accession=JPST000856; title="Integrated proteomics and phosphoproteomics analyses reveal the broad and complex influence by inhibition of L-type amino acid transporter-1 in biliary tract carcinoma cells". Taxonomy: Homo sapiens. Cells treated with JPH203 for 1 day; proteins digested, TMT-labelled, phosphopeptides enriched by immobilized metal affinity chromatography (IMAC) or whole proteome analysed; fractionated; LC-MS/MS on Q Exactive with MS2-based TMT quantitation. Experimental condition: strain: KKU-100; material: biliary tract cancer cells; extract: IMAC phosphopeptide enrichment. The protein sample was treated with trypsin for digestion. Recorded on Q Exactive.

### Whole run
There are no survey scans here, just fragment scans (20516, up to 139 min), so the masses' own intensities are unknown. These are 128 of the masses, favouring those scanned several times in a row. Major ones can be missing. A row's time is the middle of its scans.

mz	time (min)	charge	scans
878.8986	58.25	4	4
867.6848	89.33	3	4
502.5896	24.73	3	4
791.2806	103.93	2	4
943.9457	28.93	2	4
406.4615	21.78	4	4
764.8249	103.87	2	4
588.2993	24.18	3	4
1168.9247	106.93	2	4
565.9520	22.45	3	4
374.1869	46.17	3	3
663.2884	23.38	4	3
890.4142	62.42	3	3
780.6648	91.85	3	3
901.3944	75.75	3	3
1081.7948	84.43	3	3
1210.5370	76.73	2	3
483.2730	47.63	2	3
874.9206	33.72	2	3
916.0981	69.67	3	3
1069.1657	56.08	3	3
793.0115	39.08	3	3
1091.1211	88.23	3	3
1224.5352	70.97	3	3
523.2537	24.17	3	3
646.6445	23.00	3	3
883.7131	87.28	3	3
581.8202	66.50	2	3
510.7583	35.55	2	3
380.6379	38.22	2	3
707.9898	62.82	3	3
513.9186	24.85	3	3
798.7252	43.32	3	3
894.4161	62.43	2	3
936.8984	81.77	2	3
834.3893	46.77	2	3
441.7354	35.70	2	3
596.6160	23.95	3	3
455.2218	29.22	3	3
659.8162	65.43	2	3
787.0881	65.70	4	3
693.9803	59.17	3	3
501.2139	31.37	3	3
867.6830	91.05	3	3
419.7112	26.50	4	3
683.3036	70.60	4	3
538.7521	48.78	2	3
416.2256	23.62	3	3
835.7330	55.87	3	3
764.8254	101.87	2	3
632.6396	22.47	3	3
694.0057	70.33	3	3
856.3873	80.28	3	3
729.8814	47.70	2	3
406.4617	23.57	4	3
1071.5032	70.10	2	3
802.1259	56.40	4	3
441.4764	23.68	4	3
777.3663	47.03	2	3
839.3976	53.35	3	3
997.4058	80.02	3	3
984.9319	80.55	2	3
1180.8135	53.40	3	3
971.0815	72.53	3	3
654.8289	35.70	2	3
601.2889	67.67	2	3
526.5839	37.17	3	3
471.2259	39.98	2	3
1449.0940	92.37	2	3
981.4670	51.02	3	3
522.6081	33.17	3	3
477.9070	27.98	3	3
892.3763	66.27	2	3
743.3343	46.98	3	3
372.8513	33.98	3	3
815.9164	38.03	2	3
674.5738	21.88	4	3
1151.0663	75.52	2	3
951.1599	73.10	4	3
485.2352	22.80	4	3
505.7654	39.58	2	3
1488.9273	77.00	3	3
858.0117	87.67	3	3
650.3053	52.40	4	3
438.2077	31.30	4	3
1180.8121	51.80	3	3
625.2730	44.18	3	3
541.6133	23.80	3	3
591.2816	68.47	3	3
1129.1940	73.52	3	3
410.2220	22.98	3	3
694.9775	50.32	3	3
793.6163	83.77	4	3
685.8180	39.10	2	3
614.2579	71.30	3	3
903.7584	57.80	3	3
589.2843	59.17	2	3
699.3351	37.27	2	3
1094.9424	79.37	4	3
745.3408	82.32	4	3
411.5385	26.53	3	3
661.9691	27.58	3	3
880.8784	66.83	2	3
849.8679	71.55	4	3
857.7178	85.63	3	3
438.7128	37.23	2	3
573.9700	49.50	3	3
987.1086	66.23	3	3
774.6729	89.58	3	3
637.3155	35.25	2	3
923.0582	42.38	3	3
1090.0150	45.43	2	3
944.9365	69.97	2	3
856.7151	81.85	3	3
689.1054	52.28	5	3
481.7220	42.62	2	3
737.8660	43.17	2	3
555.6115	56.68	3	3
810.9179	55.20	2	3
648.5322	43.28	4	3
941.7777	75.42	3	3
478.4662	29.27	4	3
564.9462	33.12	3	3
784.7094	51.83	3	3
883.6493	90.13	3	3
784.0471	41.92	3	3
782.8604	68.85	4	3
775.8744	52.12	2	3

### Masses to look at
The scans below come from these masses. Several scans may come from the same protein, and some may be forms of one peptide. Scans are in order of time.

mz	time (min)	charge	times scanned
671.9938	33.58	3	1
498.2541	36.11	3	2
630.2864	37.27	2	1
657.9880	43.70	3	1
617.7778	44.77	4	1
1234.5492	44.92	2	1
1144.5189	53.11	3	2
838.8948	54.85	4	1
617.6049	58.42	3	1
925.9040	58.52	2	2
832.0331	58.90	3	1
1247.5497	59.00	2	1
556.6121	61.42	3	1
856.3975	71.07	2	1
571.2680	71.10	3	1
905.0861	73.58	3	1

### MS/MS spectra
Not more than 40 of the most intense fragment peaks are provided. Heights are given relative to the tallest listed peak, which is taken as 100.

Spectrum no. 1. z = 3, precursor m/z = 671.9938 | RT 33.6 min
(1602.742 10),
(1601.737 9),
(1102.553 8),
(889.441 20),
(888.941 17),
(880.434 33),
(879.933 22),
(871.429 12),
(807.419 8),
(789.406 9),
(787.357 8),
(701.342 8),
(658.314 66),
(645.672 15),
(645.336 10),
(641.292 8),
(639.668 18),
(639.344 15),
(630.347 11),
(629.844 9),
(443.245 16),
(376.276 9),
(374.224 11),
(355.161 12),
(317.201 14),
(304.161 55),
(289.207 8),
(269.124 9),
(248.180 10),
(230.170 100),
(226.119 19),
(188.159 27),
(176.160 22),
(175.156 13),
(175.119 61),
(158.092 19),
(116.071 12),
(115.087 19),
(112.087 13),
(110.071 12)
Fragment matches: y1 175.119, y2 304.161, y5 658.314, y6 787.357, b1 317.201, b2 374.224, y1-NH3 158.092, y5-NH3 641.292, b3-H3PO4 443.245, b7-H3PO4 701.342, b10-H3PO4²⁺ 629.844, a1 289.207, internal-EPQ 355.161, imm R-NH3 112.087, tag ion 230.170, b10-H3PO4²⁺+i 630.347
Peptide call: [TMT6plex]-SGS[Phospho]GGGSAK[TMT6plex]EPQEER
Conf.: 75%
Also possible: [TMT6plex]-SGSGGGS[Phospho]AK[TMT6plex]EPQEER (prob. 25%)
The fragments leave the site open.
Source protein: Serine/threonine-protein kinase WNK1 (WNK1, Q9H4A3)

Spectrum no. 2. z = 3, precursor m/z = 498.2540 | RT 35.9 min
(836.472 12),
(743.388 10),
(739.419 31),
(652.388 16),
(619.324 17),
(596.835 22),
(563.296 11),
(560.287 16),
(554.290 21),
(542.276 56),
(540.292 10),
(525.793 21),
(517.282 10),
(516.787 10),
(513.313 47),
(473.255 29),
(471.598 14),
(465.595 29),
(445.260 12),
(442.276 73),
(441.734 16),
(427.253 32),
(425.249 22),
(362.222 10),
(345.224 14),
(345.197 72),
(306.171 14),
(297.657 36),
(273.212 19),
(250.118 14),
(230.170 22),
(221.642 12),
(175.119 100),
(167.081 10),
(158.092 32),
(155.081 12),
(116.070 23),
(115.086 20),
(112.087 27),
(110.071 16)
Fragment matches: y1 175.119, y3 345.224, y4 442.276, y4²⁺ 221.642, y5 513.313, y8²⁺ 427.253, b1 345.197, b2 473.255, y1-NH3 158.092, y4-NH3 425.249, y6-NH3 652.388, y7-NH3 739.419, y8-NH3 836.472, y10-H3PO4²⁺ 525.793, b3-H3PO4 542.276, b6-H3PO4²⁺ 441.734, b9-H3PO4²⁺ 554.290, a2 445.260, p-H3PO4³⁺ 465.595, internal-PG 155.081, imm R-NH3 112.087, tag ion 230.170
Peptide call: [TMT6plex]-DQS[Phospho]PSRAPGLR
Conf.: 99%
Source protein: Heme oxygenase 1 (HMOX1, P09601)

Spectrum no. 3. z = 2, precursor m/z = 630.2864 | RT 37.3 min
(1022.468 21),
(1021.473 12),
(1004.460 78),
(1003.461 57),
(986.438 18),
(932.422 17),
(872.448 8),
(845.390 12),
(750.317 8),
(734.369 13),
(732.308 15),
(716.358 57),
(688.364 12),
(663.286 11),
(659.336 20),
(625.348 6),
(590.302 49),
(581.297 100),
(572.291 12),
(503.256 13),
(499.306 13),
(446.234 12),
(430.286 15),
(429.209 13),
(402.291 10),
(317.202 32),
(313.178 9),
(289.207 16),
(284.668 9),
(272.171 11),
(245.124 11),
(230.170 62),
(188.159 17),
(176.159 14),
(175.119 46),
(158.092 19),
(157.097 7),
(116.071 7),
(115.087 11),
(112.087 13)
Fragment matches: y1 175.119, y4 446.234, y5 503.256, y6 663.286, b1 317.202, b2 430.286, y1-NH3 158.092, y2-NH3 245.124, y4-NH3 429.209, y7-H3PO4 732.308, y8-H3PO4 845.390, b3-H3PO4 499.306, b4-H3PO4 659.336, b5-H3PO4 716.358, a1 289.207, a2 402.291, p-H3PO4²⁺ 581.297, imm R-NH3 112.087, tag ion 230.170
Peptide call: [TMT6plex]-SIS[Phospho]C[Carbamidomethyl]GPSSR
Conf.: 99%
Source protein: Isoform 2 of Myomegalin (PDE4DIP, Q5VU43-2) (or a close relative)

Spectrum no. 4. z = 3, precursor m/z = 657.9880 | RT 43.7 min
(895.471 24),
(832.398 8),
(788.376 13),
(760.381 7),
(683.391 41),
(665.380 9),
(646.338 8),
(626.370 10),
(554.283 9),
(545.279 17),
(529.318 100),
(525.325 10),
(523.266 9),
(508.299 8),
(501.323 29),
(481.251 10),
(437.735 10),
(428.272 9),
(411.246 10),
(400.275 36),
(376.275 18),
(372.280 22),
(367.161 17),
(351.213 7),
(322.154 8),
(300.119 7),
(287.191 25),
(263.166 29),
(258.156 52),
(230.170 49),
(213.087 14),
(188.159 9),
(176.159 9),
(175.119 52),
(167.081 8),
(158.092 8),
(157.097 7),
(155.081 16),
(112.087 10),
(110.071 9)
Fragment matches: y1 175.119, y3 428.272, y4 525.325, y4²⁺ 263.166, b1 287.191, b2 400.275, b3 529.318, b4 626.370, b5 683.391, b7 895.471, y1-NH3 158.092, y3-NH3 411.246, y4-NH3 508.299, b5-H2O 665.380, a2 372.280, a3 501.323, internal-PG 155.081, internal-PD 213.087, internal-PDS 300.119, internal-PPR 351.213, internal-PGPD 367.161, imm R-NH3 112.087, tag ion 230.170
Peptide call: [TMT6plex]-GLEPGPDSPGGSS[Phospho]PPRR
Conf.: 75%
Also possible: [TMT6plex]-GLEPGPDS[Phospho]PGGSSPPRR (prob. 15%); [TMT6plex]-GLEPGPDSPGGS[Phospho]SPPRR (prob. 10%)
The fragments leave the site open.
Source protein: Piezo-type mechanosensitive ion channel component 1 (PIEZO1, Q92508)

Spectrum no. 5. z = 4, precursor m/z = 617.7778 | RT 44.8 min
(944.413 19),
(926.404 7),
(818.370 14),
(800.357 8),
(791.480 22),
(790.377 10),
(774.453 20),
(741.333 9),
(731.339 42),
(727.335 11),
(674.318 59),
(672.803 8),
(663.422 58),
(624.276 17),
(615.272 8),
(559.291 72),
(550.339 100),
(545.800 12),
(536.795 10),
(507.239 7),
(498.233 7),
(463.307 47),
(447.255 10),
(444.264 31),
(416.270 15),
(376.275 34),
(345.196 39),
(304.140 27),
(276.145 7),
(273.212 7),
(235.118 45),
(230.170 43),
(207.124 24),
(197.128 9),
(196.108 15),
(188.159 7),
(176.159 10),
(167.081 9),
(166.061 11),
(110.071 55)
Fragment matches: y1 376.275, y2 463.307, y3 550.339, y4 663.422, y5 791.480, b1 345.196, b2 444.264, b3 559.291, b4 674.318, b5 731.339, b6 818.370, y5-NH3 774.453, b6-H2O 800.357, b8-H3PO4 944.413, a2 416.270, a6 790.377, internal-PH-CO 207.124, internal-PH 235.118, imm H 110.071, tag ion 230.170
Peptide call: [TMT6plex]-DVDDGSGS[Phospho]PHS[Phospho]PHQLSSK[TMT6plex]
Conf.: 98%
Source protein: Serine/threonine-protein kinase WNK1 (WNK1, Q9H4A3)

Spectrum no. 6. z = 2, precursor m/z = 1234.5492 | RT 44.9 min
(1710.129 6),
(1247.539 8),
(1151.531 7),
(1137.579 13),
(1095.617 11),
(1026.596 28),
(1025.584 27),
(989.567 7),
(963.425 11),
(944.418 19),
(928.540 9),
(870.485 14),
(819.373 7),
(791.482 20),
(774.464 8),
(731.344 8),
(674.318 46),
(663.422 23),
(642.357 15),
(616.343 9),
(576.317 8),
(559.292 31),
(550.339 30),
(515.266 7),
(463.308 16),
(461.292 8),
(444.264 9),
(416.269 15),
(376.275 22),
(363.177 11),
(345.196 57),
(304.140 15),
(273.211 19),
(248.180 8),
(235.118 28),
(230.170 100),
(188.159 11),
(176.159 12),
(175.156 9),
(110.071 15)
The same neutral mass as scan 5, at another charge and at about the same time. Shared peaks include scan 5's b3, b4, b5, y1, y2, y3, y4 and y5.
Fragment matches: y1 376.275, y2 463.308, y3 550.339, y4 663.422, y5 791.482, y6 928.540, y7 1025.584, b1 345.196, b2 444.264, b3 559.292, b4 674.318, b5 731.344, y9-H3PO4²⁺ 616.343, b8-H3PO4 944.418, a2 416.269, internal-PH 235.118, internal-PHQ 363.177, imm H 110.071, tag ion 230.170, y7+i 1026.596
Peptide call: [TMT6plex]-DVDDGSGS[Phospho]PHS[Phospho]PHQLSSK[TMT6plex]
Conf.: 65%
Also possible: [TMT6plex]-DVDDGS[Phospho]GSPHS[Phospho]PHQLSSK[TMT6plex] (prob. 35%)
The fragments leave the site open.
Source protein: Serine/threonine-protein kinase WNK1 (WNK1, Q9H4A3)

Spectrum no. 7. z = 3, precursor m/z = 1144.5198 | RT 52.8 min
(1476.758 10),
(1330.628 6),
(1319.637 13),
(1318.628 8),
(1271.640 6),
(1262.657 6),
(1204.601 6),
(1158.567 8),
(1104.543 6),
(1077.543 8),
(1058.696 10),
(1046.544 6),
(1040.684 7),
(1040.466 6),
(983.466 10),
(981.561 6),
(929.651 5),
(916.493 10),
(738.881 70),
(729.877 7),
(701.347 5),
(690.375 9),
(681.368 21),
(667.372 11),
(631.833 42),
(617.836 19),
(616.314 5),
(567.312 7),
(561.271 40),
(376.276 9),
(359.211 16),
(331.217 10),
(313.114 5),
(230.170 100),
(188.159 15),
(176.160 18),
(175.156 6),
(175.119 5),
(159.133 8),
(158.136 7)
Fragment matches: b1 359.211, b3 561.271, b6²⁺ 567.312, b7 1262.657, b7²⁺ 631.833, b8²⁺ 681.368, b9-NH3²⁺ 729.877, a1 331.217, tag ion 230.170
Peptide call: [TMT6plex]-ESDTK[TMT6plex]NEVNGTSEDIK[TMT6plex]S[Phospho]EGDTQS[Phospho]N
Conf.: 10%
Also possible: [TMT6plex]-ESDTK[TMT6plex]NEVNGTS[Phospho]EDIK[TMT6plex]SEGDTQS[Phospho]N (prob. 10%); [TMT6plex]-ESDTK[TMT6plex]NEVNGTSEDIK[TMT6plex]SEGDT[Phospho]QS[Phospho]N (prob. 10%); [TMT6plex]-ESDTK[TMT6plex]NEVNGT[Phospho]SEDIK[TMT6plex]SEGDTQS[Phospho]N (prob. 5%); something else (prob. 65%)
The fragments leave the site open.
Source protein: Luc7-like protein 3 (LUC7L3, O95232), if the peptide is right

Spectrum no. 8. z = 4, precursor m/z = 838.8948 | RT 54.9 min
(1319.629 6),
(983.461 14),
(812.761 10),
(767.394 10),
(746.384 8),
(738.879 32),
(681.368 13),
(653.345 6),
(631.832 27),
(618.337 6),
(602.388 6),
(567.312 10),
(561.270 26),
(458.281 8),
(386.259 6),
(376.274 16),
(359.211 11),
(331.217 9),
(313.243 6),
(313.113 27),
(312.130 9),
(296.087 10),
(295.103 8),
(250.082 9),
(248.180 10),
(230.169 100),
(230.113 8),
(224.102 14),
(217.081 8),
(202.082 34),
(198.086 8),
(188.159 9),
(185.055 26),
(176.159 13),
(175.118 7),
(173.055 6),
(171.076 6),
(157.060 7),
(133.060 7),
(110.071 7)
Fragment matches: y1 133.060, b1 359.211, b3 561.270, b6²⁺ 567.312, b7²⁺ 631.832, b8²⁺ 681.368, b9²⁺ 738.879, b10²⁺ 767.394, y2-H2O 202.082, a1 331.217, tag ion 230.169
Peptide call: [TMT6plex]-ESDTK[TMT6plex]NEVN[Deamidated]GTS[Phospho]EDIK[TMT6plex]SEGDTQSN
Conf.: 75%
Also possible: [TMT6plex]-ESDTK[TMT6plex]NEVNGTSEDIK[TMT6plex]SEGDTQS[Phospho]N at M+1 (prob. 10%); something else (prob. 15%)
Source protein: Luc7-like protein 3 (LUC7L3, O95232)

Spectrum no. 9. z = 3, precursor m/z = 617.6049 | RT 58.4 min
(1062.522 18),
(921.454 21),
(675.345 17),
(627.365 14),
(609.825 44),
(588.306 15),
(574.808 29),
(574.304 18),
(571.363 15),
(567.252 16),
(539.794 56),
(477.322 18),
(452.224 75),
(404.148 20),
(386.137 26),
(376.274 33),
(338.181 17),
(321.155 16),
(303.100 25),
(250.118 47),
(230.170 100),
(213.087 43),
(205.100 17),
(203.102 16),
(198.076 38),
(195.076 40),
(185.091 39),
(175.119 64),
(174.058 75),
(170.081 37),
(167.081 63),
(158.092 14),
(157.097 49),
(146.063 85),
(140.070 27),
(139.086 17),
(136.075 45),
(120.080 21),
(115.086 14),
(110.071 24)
Fragment matches: y1 175.119, y2 338.181, y3 452.224, y4 567.252, y7²⁺ 539.794, b1 174.058, b2 303.100, b3 404.148, y1-NH3 158.092, y2-NH3 321.155, y8-H3PO4²⁺ 574.304, y9-H3PO4²⁺ 609.825, y10-H3PO4²⁺ 675.345, b3-H2O 386.137, a1 146.063, internal-PGK[TMT6plex]D 627.365, imm Y 136.075, tag ion 230.170
Peptide call: [Acetyl]-METMAS[Phospho]PGK[TMT6plex]DNYR
Conf.: 99%
Source protein: Importin subunit alpha-7 (KPNA6, O60684)

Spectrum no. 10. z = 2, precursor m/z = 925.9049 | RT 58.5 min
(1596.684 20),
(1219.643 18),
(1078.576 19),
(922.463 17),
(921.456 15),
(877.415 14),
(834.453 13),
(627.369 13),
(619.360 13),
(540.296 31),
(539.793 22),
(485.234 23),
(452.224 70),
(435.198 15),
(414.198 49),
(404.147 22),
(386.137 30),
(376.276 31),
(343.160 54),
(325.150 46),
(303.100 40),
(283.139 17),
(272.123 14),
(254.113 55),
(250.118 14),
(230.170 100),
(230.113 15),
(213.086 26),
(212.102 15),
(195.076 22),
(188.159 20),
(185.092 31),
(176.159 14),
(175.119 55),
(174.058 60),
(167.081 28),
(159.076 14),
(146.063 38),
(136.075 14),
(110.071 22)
Same neutral mass as scan 9, at another charge and at about the same time. Recurring here: scan 9's b1, b2, b3, y1, y3 and y7²⁺.
Fragment matches: y1 175.119, y3 452.224, y7 1078.576, y7²⁺ 539.793, b1 174.058, b2 303.100, b3 404.147, y3-NH3 435.198, b3-H2O 386.137, a1 146.063, internal-PGK[TMT6plex]D 627.369, imm Y 136.075, tag ion 230.170
Peptide call: [Acetyl]-METMAS[Phospho]PGK[TMT6plex]DNYR
Conf.: 99%
Source protein: Importin subunit alpha-7 (KPNA6, O60684)

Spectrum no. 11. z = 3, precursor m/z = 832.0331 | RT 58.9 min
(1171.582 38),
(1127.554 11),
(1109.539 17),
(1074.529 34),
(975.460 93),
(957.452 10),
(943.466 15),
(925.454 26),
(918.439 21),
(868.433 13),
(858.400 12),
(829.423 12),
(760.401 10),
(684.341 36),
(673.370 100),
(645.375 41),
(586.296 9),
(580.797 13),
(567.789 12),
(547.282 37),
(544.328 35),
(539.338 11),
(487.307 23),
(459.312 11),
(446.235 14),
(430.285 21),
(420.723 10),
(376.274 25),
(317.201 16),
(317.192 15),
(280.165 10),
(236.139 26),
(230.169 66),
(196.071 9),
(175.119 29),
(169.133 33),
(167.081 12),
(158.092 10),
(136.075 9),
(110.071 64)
Fragment matches: y1 175.119, y3 317.192, y4 446.235, y5 547.282, y6 684.341, y8 918.439, y9 975.460, y10 1074.529, y11 1171.582, y11²⁺ 586.296, b1 317.201, b2 430.285, b3 487.307, b4 544.328, b5 673.370, b6 760.401, y1-NH3 158.092, y9-H2O 957.452, b7-H3PO4 829.423, b9-H3PO4 943.466, a3 459.312, a5 645.375, imm H 110.071, tag ion 230.169
Peptide call: [TMT6plex]-SLGGESS[Phospho]GGTT[Phospho]PVGSFHTEAAR
Conf.: 70%
Also possible: [TMT6plex]-SLGGESS[Phospho]GGT[Phospho]TPVGSFHTEAAR (prob. 10%); [TMT6plex]-SLGGESSGGT[Phospho]T[Phospho]PVGSFHTEAAR (prob. 10%)
The fragments leave the site open.
Source protein: Rho guanine nucleotide exchange factor 11 (ARHGEF11, O15085)

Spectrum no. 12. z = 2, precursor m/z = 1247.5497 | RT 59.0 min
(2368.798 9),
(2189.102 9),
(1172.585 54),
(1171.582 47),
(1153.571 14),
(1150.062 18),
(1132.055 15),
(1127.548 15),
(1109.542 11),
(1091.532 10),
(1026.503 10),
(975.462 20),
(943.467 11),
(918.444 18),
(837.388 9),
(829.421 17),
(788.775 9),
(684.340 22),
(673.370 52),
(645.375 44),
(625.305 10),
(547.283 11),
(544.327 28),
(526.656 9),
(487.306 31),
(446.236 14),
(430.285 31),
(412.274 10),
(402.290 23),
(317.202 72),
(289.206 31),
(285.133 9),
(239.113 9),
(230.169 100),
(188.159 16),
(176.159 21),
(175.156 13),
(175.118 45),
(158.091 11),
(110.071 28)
Fragment matches: y1 175.118, y4 446.236, y5 547.283, y6 684.340, y8 918.444, y9 975.462, y11 1171.582, b1 317.202, b2 430.285, b3 487.306, b4 544.327, b5 673.370, y1-NH3 158.091, y11-H2O 1153.571, b2-H2O 412.274, b7-H3PO4 829.421, b9-H3PO4 943.467, a1 289.206, a2 402.290, a5 645.375, internal-HT 239.113, internal-FH 285.133, internal-PVGSFH 625.305, imm H 110.071, tag ion 230.169, y11+i 1172.585
Peptide call: [TMT6plex]-SLGGESS[Phospho]GGTT[Phospho]PVGSFHTEAAR
Conf.: 45%
Also possible: [TMT6plex]-SLGGES[Phospho]SGGTT[Phospho]PVGSFHTEAAR (prob. 40%); [TMT6plex]-SLGGESSGGT[Phospho]T[Phospho]PVGSFHTEAAR (prob. 10%)
The fragments leave the site open.
Source protein: Rho guanine nucleotide exchange factor 11 (ARHGEF11, O15085)

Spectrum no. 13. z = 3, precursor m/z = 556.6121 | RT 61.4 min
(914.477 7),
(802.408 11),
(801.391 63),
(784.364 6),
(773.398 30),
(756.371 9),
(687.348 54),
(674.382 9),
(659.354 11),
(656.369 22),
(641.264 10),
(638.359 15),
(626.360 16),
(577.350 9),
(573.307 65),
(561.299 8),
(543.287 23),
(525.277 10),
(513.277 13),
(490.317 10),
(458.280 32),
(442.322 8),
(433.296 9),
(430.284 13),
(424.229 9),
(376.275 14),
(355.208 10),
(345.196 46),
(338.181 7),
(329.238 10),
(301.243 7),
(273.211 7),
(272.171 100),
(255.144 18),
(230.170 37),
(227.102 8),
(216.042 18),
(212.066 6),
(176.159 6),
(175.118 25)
Fragment matches: y1 175.118, y2 272.171, y5 641.264, b1 345.196, b2 458.280, b3 573.307, b4 687.348, b5 801.391, b6 914.477, y2-NH3 255.144, y3-H3PO4 355.208, y5-H3PO4 543.287, y6-H3PO4 656.369, b5-NH3 784.364, a2 430.284, a4 659.354, a5 773.398, tag ion 230.170
Peptide call: [TMT6plex]-DIDNNLITST[Phospho]PR
Conf.: 90%
Also possible: [TMT6plex]-DIDNNLIT[Phospho]STPR (prob. 5%)
The fragments leave the site open.
Source protein: CTD small phosphatase-like protein 2 (CTDSPL2, Q05D32)

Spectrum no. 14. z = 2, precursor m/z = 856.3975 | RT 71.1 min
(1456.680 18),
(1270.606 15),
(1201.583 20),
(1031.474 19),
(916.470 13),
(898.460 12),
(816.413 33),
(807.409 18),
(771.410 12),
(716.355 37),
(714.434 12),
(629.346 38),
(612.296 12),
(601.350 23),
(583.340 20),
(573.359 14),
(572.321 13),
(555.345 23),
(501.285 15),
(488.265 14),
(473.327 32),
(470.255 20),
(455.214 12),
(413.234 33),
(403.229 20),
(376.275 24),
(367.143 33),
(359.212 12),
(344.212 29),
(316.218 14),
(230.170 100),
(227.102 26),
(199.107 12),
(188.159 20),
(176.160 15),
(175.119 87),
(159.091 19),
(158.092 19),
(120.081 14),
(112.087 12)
Fragment matches: y1 175.119, y3 403.229, y6 716.355, y8 1031.474, y10 1201.583, b1 344.212, y1-NH3 158.092, y5-NH3 612.296, y11-H3PO4 1270.606, b2-H3PO4 413.234, b3-H3PO4 470.255, b4-H3PO4 583.340, b6-H3PO4 898.460, a1 316.218, p-H3PO4²⁺ 807.409, internal-PE-CO 199.107, internal-PE 227.102, internal-PELD 455.214, imm R-NH3 112.087, imm W 159.091, tag ion 230.170
Peptide call: [TMT6plex]-NS[Phospho]GIWESPELDR
Conf.: 99%
Source protein: Rho guanine nucleotide exchange factor 11 (ARHGEF11, O15085)

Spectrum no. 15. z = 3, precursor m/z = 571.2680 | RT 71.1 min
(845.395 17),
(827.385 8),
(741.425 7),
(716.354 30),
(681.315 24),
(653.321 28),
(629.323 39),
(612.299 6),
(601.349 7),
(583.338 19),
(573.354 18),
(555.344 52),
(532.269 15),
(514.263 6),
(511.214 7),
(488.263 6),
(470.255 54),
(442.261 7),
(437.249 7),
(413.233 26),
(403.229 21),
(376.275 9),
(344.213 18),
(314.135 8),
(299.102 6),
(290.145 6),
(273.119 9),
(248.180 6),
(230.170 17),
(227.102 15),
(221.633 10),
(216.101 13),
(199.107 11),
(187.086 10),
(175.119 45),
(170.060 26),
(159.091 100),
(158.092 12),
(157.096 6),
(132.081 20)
Same neutral mass as scan 14, in a different charge state and at about the same time. The peaks in common include that scan's b1, y1, y3 and y6.
Fragment matches: y1 175.119, y2 290.145, y3 403.229, y4 532.269, y5 629.323, y6 716.354, y7 845.395, b1 344.213, b2 511.214, b4 681.315, y1-NH3 158.092, y2-NH3 273.119, y4-H2O 514.263, y5-NH3 612.299, y7-H2O 827.385, b2-H3PO4 413.233, b3-H3PO4 470.255, b4-H3PO4 583.338, a4 653.321, internal-PE-CO 199.107, internal-PE 227.102, internal-ESP 314.135, imm W 159.091, tag ion 230.170
Peptide call: [TMT6plex]-NS[Phospho]GIWESPELDR
Conf.: 99%
Source protein: Rho guanine nucleotide exchange factor 11 (ARHGEF11, O15085)

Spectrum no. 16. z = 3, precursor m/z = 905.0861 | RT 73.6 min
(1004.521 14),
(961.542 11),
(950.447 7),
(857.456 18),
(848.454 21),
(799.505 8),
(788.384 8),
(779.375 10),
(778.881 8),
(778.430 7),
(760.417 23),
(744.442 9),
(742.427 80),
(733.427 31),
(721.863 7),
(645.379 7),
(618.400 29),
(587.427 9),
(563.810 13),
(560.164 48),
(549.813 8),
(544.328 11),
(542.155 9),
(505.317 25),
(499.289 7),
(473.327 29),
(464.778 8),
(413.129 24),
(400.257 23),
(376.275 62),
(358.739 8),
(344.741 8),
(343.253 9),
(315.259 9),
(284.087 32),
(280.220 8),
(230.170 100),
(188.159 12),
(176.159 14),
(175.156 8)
Fragment matches: no assignments
Peptide call: no peptide assigned

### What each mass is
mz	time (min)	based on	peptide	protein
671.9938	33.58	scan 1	[TMT6plex]-SGS[Phospho]GGGSAK[TMT6plex]EPQEER (site uncertain)	WNK1
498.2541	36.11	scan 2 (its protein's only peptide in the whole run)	[TMT6plex]-DQS[Phospho]PSRAPGLR	HMOX1 (rests on one peptide)
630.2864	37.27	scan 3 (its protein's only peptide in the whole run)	[TMT6plex]-SIS[Phospho]C[Carbamidomethyl]GPSSR	PDE4DIP (or a close relative) (rests on one peptide)
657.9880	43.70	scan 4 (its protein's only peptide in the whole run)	[TMT6plex]-GLEPGPDSPGGSS[Phospho]PPRR (site uncertain)	PIEZO1 (rests on one peptide)
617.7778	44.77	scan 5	[TMT6plex]-DVDDGSGS[Phospho]PHS[Phospho]PHQLSSK[TMT6plex]	WNK1
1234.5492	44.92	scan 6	[TMT6plex]-DVDDGSGS[Phospho]PHS[Phospho]PHQLSSK[TMT6plex] (site uncertain)	WNK1
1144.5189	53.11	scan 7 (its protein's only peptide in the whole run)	[TMT6plex]-ESDTK[TMT6plex]NEVNGTSEDIK[TMT6plex]S[Phospho]EGDTQS[Phospho]N (only a guess)	LUC7L3, if the peptide is right (rests on one peptide)
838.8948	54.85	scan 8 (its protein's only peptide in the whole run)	[TMT6plex]-ESDTK[TMT6plex]NEVN[Deamidated]GTS[Phospho]EDIK[TMT6plex]SEGDTQSN (modification uncertain)	LUC7L3 (rests on one peptide)
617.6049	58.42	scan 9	[Acetyl]-METMAS[Phospho]PGK[TMT6plex]DNYR	KPNA6
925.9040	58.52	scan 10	[Acetyl]-METMAS[Phospho]PGK[TMT6plex]DNYR	KPNA6
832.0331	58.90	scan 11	[TMT6plex]-SLGGESS[Phospho]GGTT[Phospho]PVGSFHTEAAR (site uncertain)	ARHGEF11
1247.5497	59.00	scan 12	[TMT6plex]-SLGGESS[Phospho]GGTT[Phospho]PVGSFHTEAAR (site uncertain)	ARHGEF11
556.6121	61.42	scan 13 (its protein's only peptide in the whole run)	[TMT6plex]-DIDNNLITST[Phospho]PR (site uncertain)	CTDSPL2 (rests on one peptide)
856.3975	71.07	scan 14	[TMT6plex]-NS[Phospho]GIWESPELDR	ARHGEF11
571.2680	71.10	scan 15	[TMT6plex]-NS[Phospho]GIWESPELDR	ARHGEF11
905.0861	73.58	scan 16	no label	-

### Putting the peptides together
- Scans 1, 5 and 6: 2 peptides of Serine/threonine-protein kinase WNK1 (WNK1, Q9H4A3). These scans cover residues 183-197 and 2022-2039 of its 2382 residues.
- Scans 11, 12, 14 and 15: 2 peptides of Rho guanine nucleotide exchange factor 11 (ARHGEF11, O15085). These scans cover residues 1294-1305 and 1452-1473 of its 1522 residues.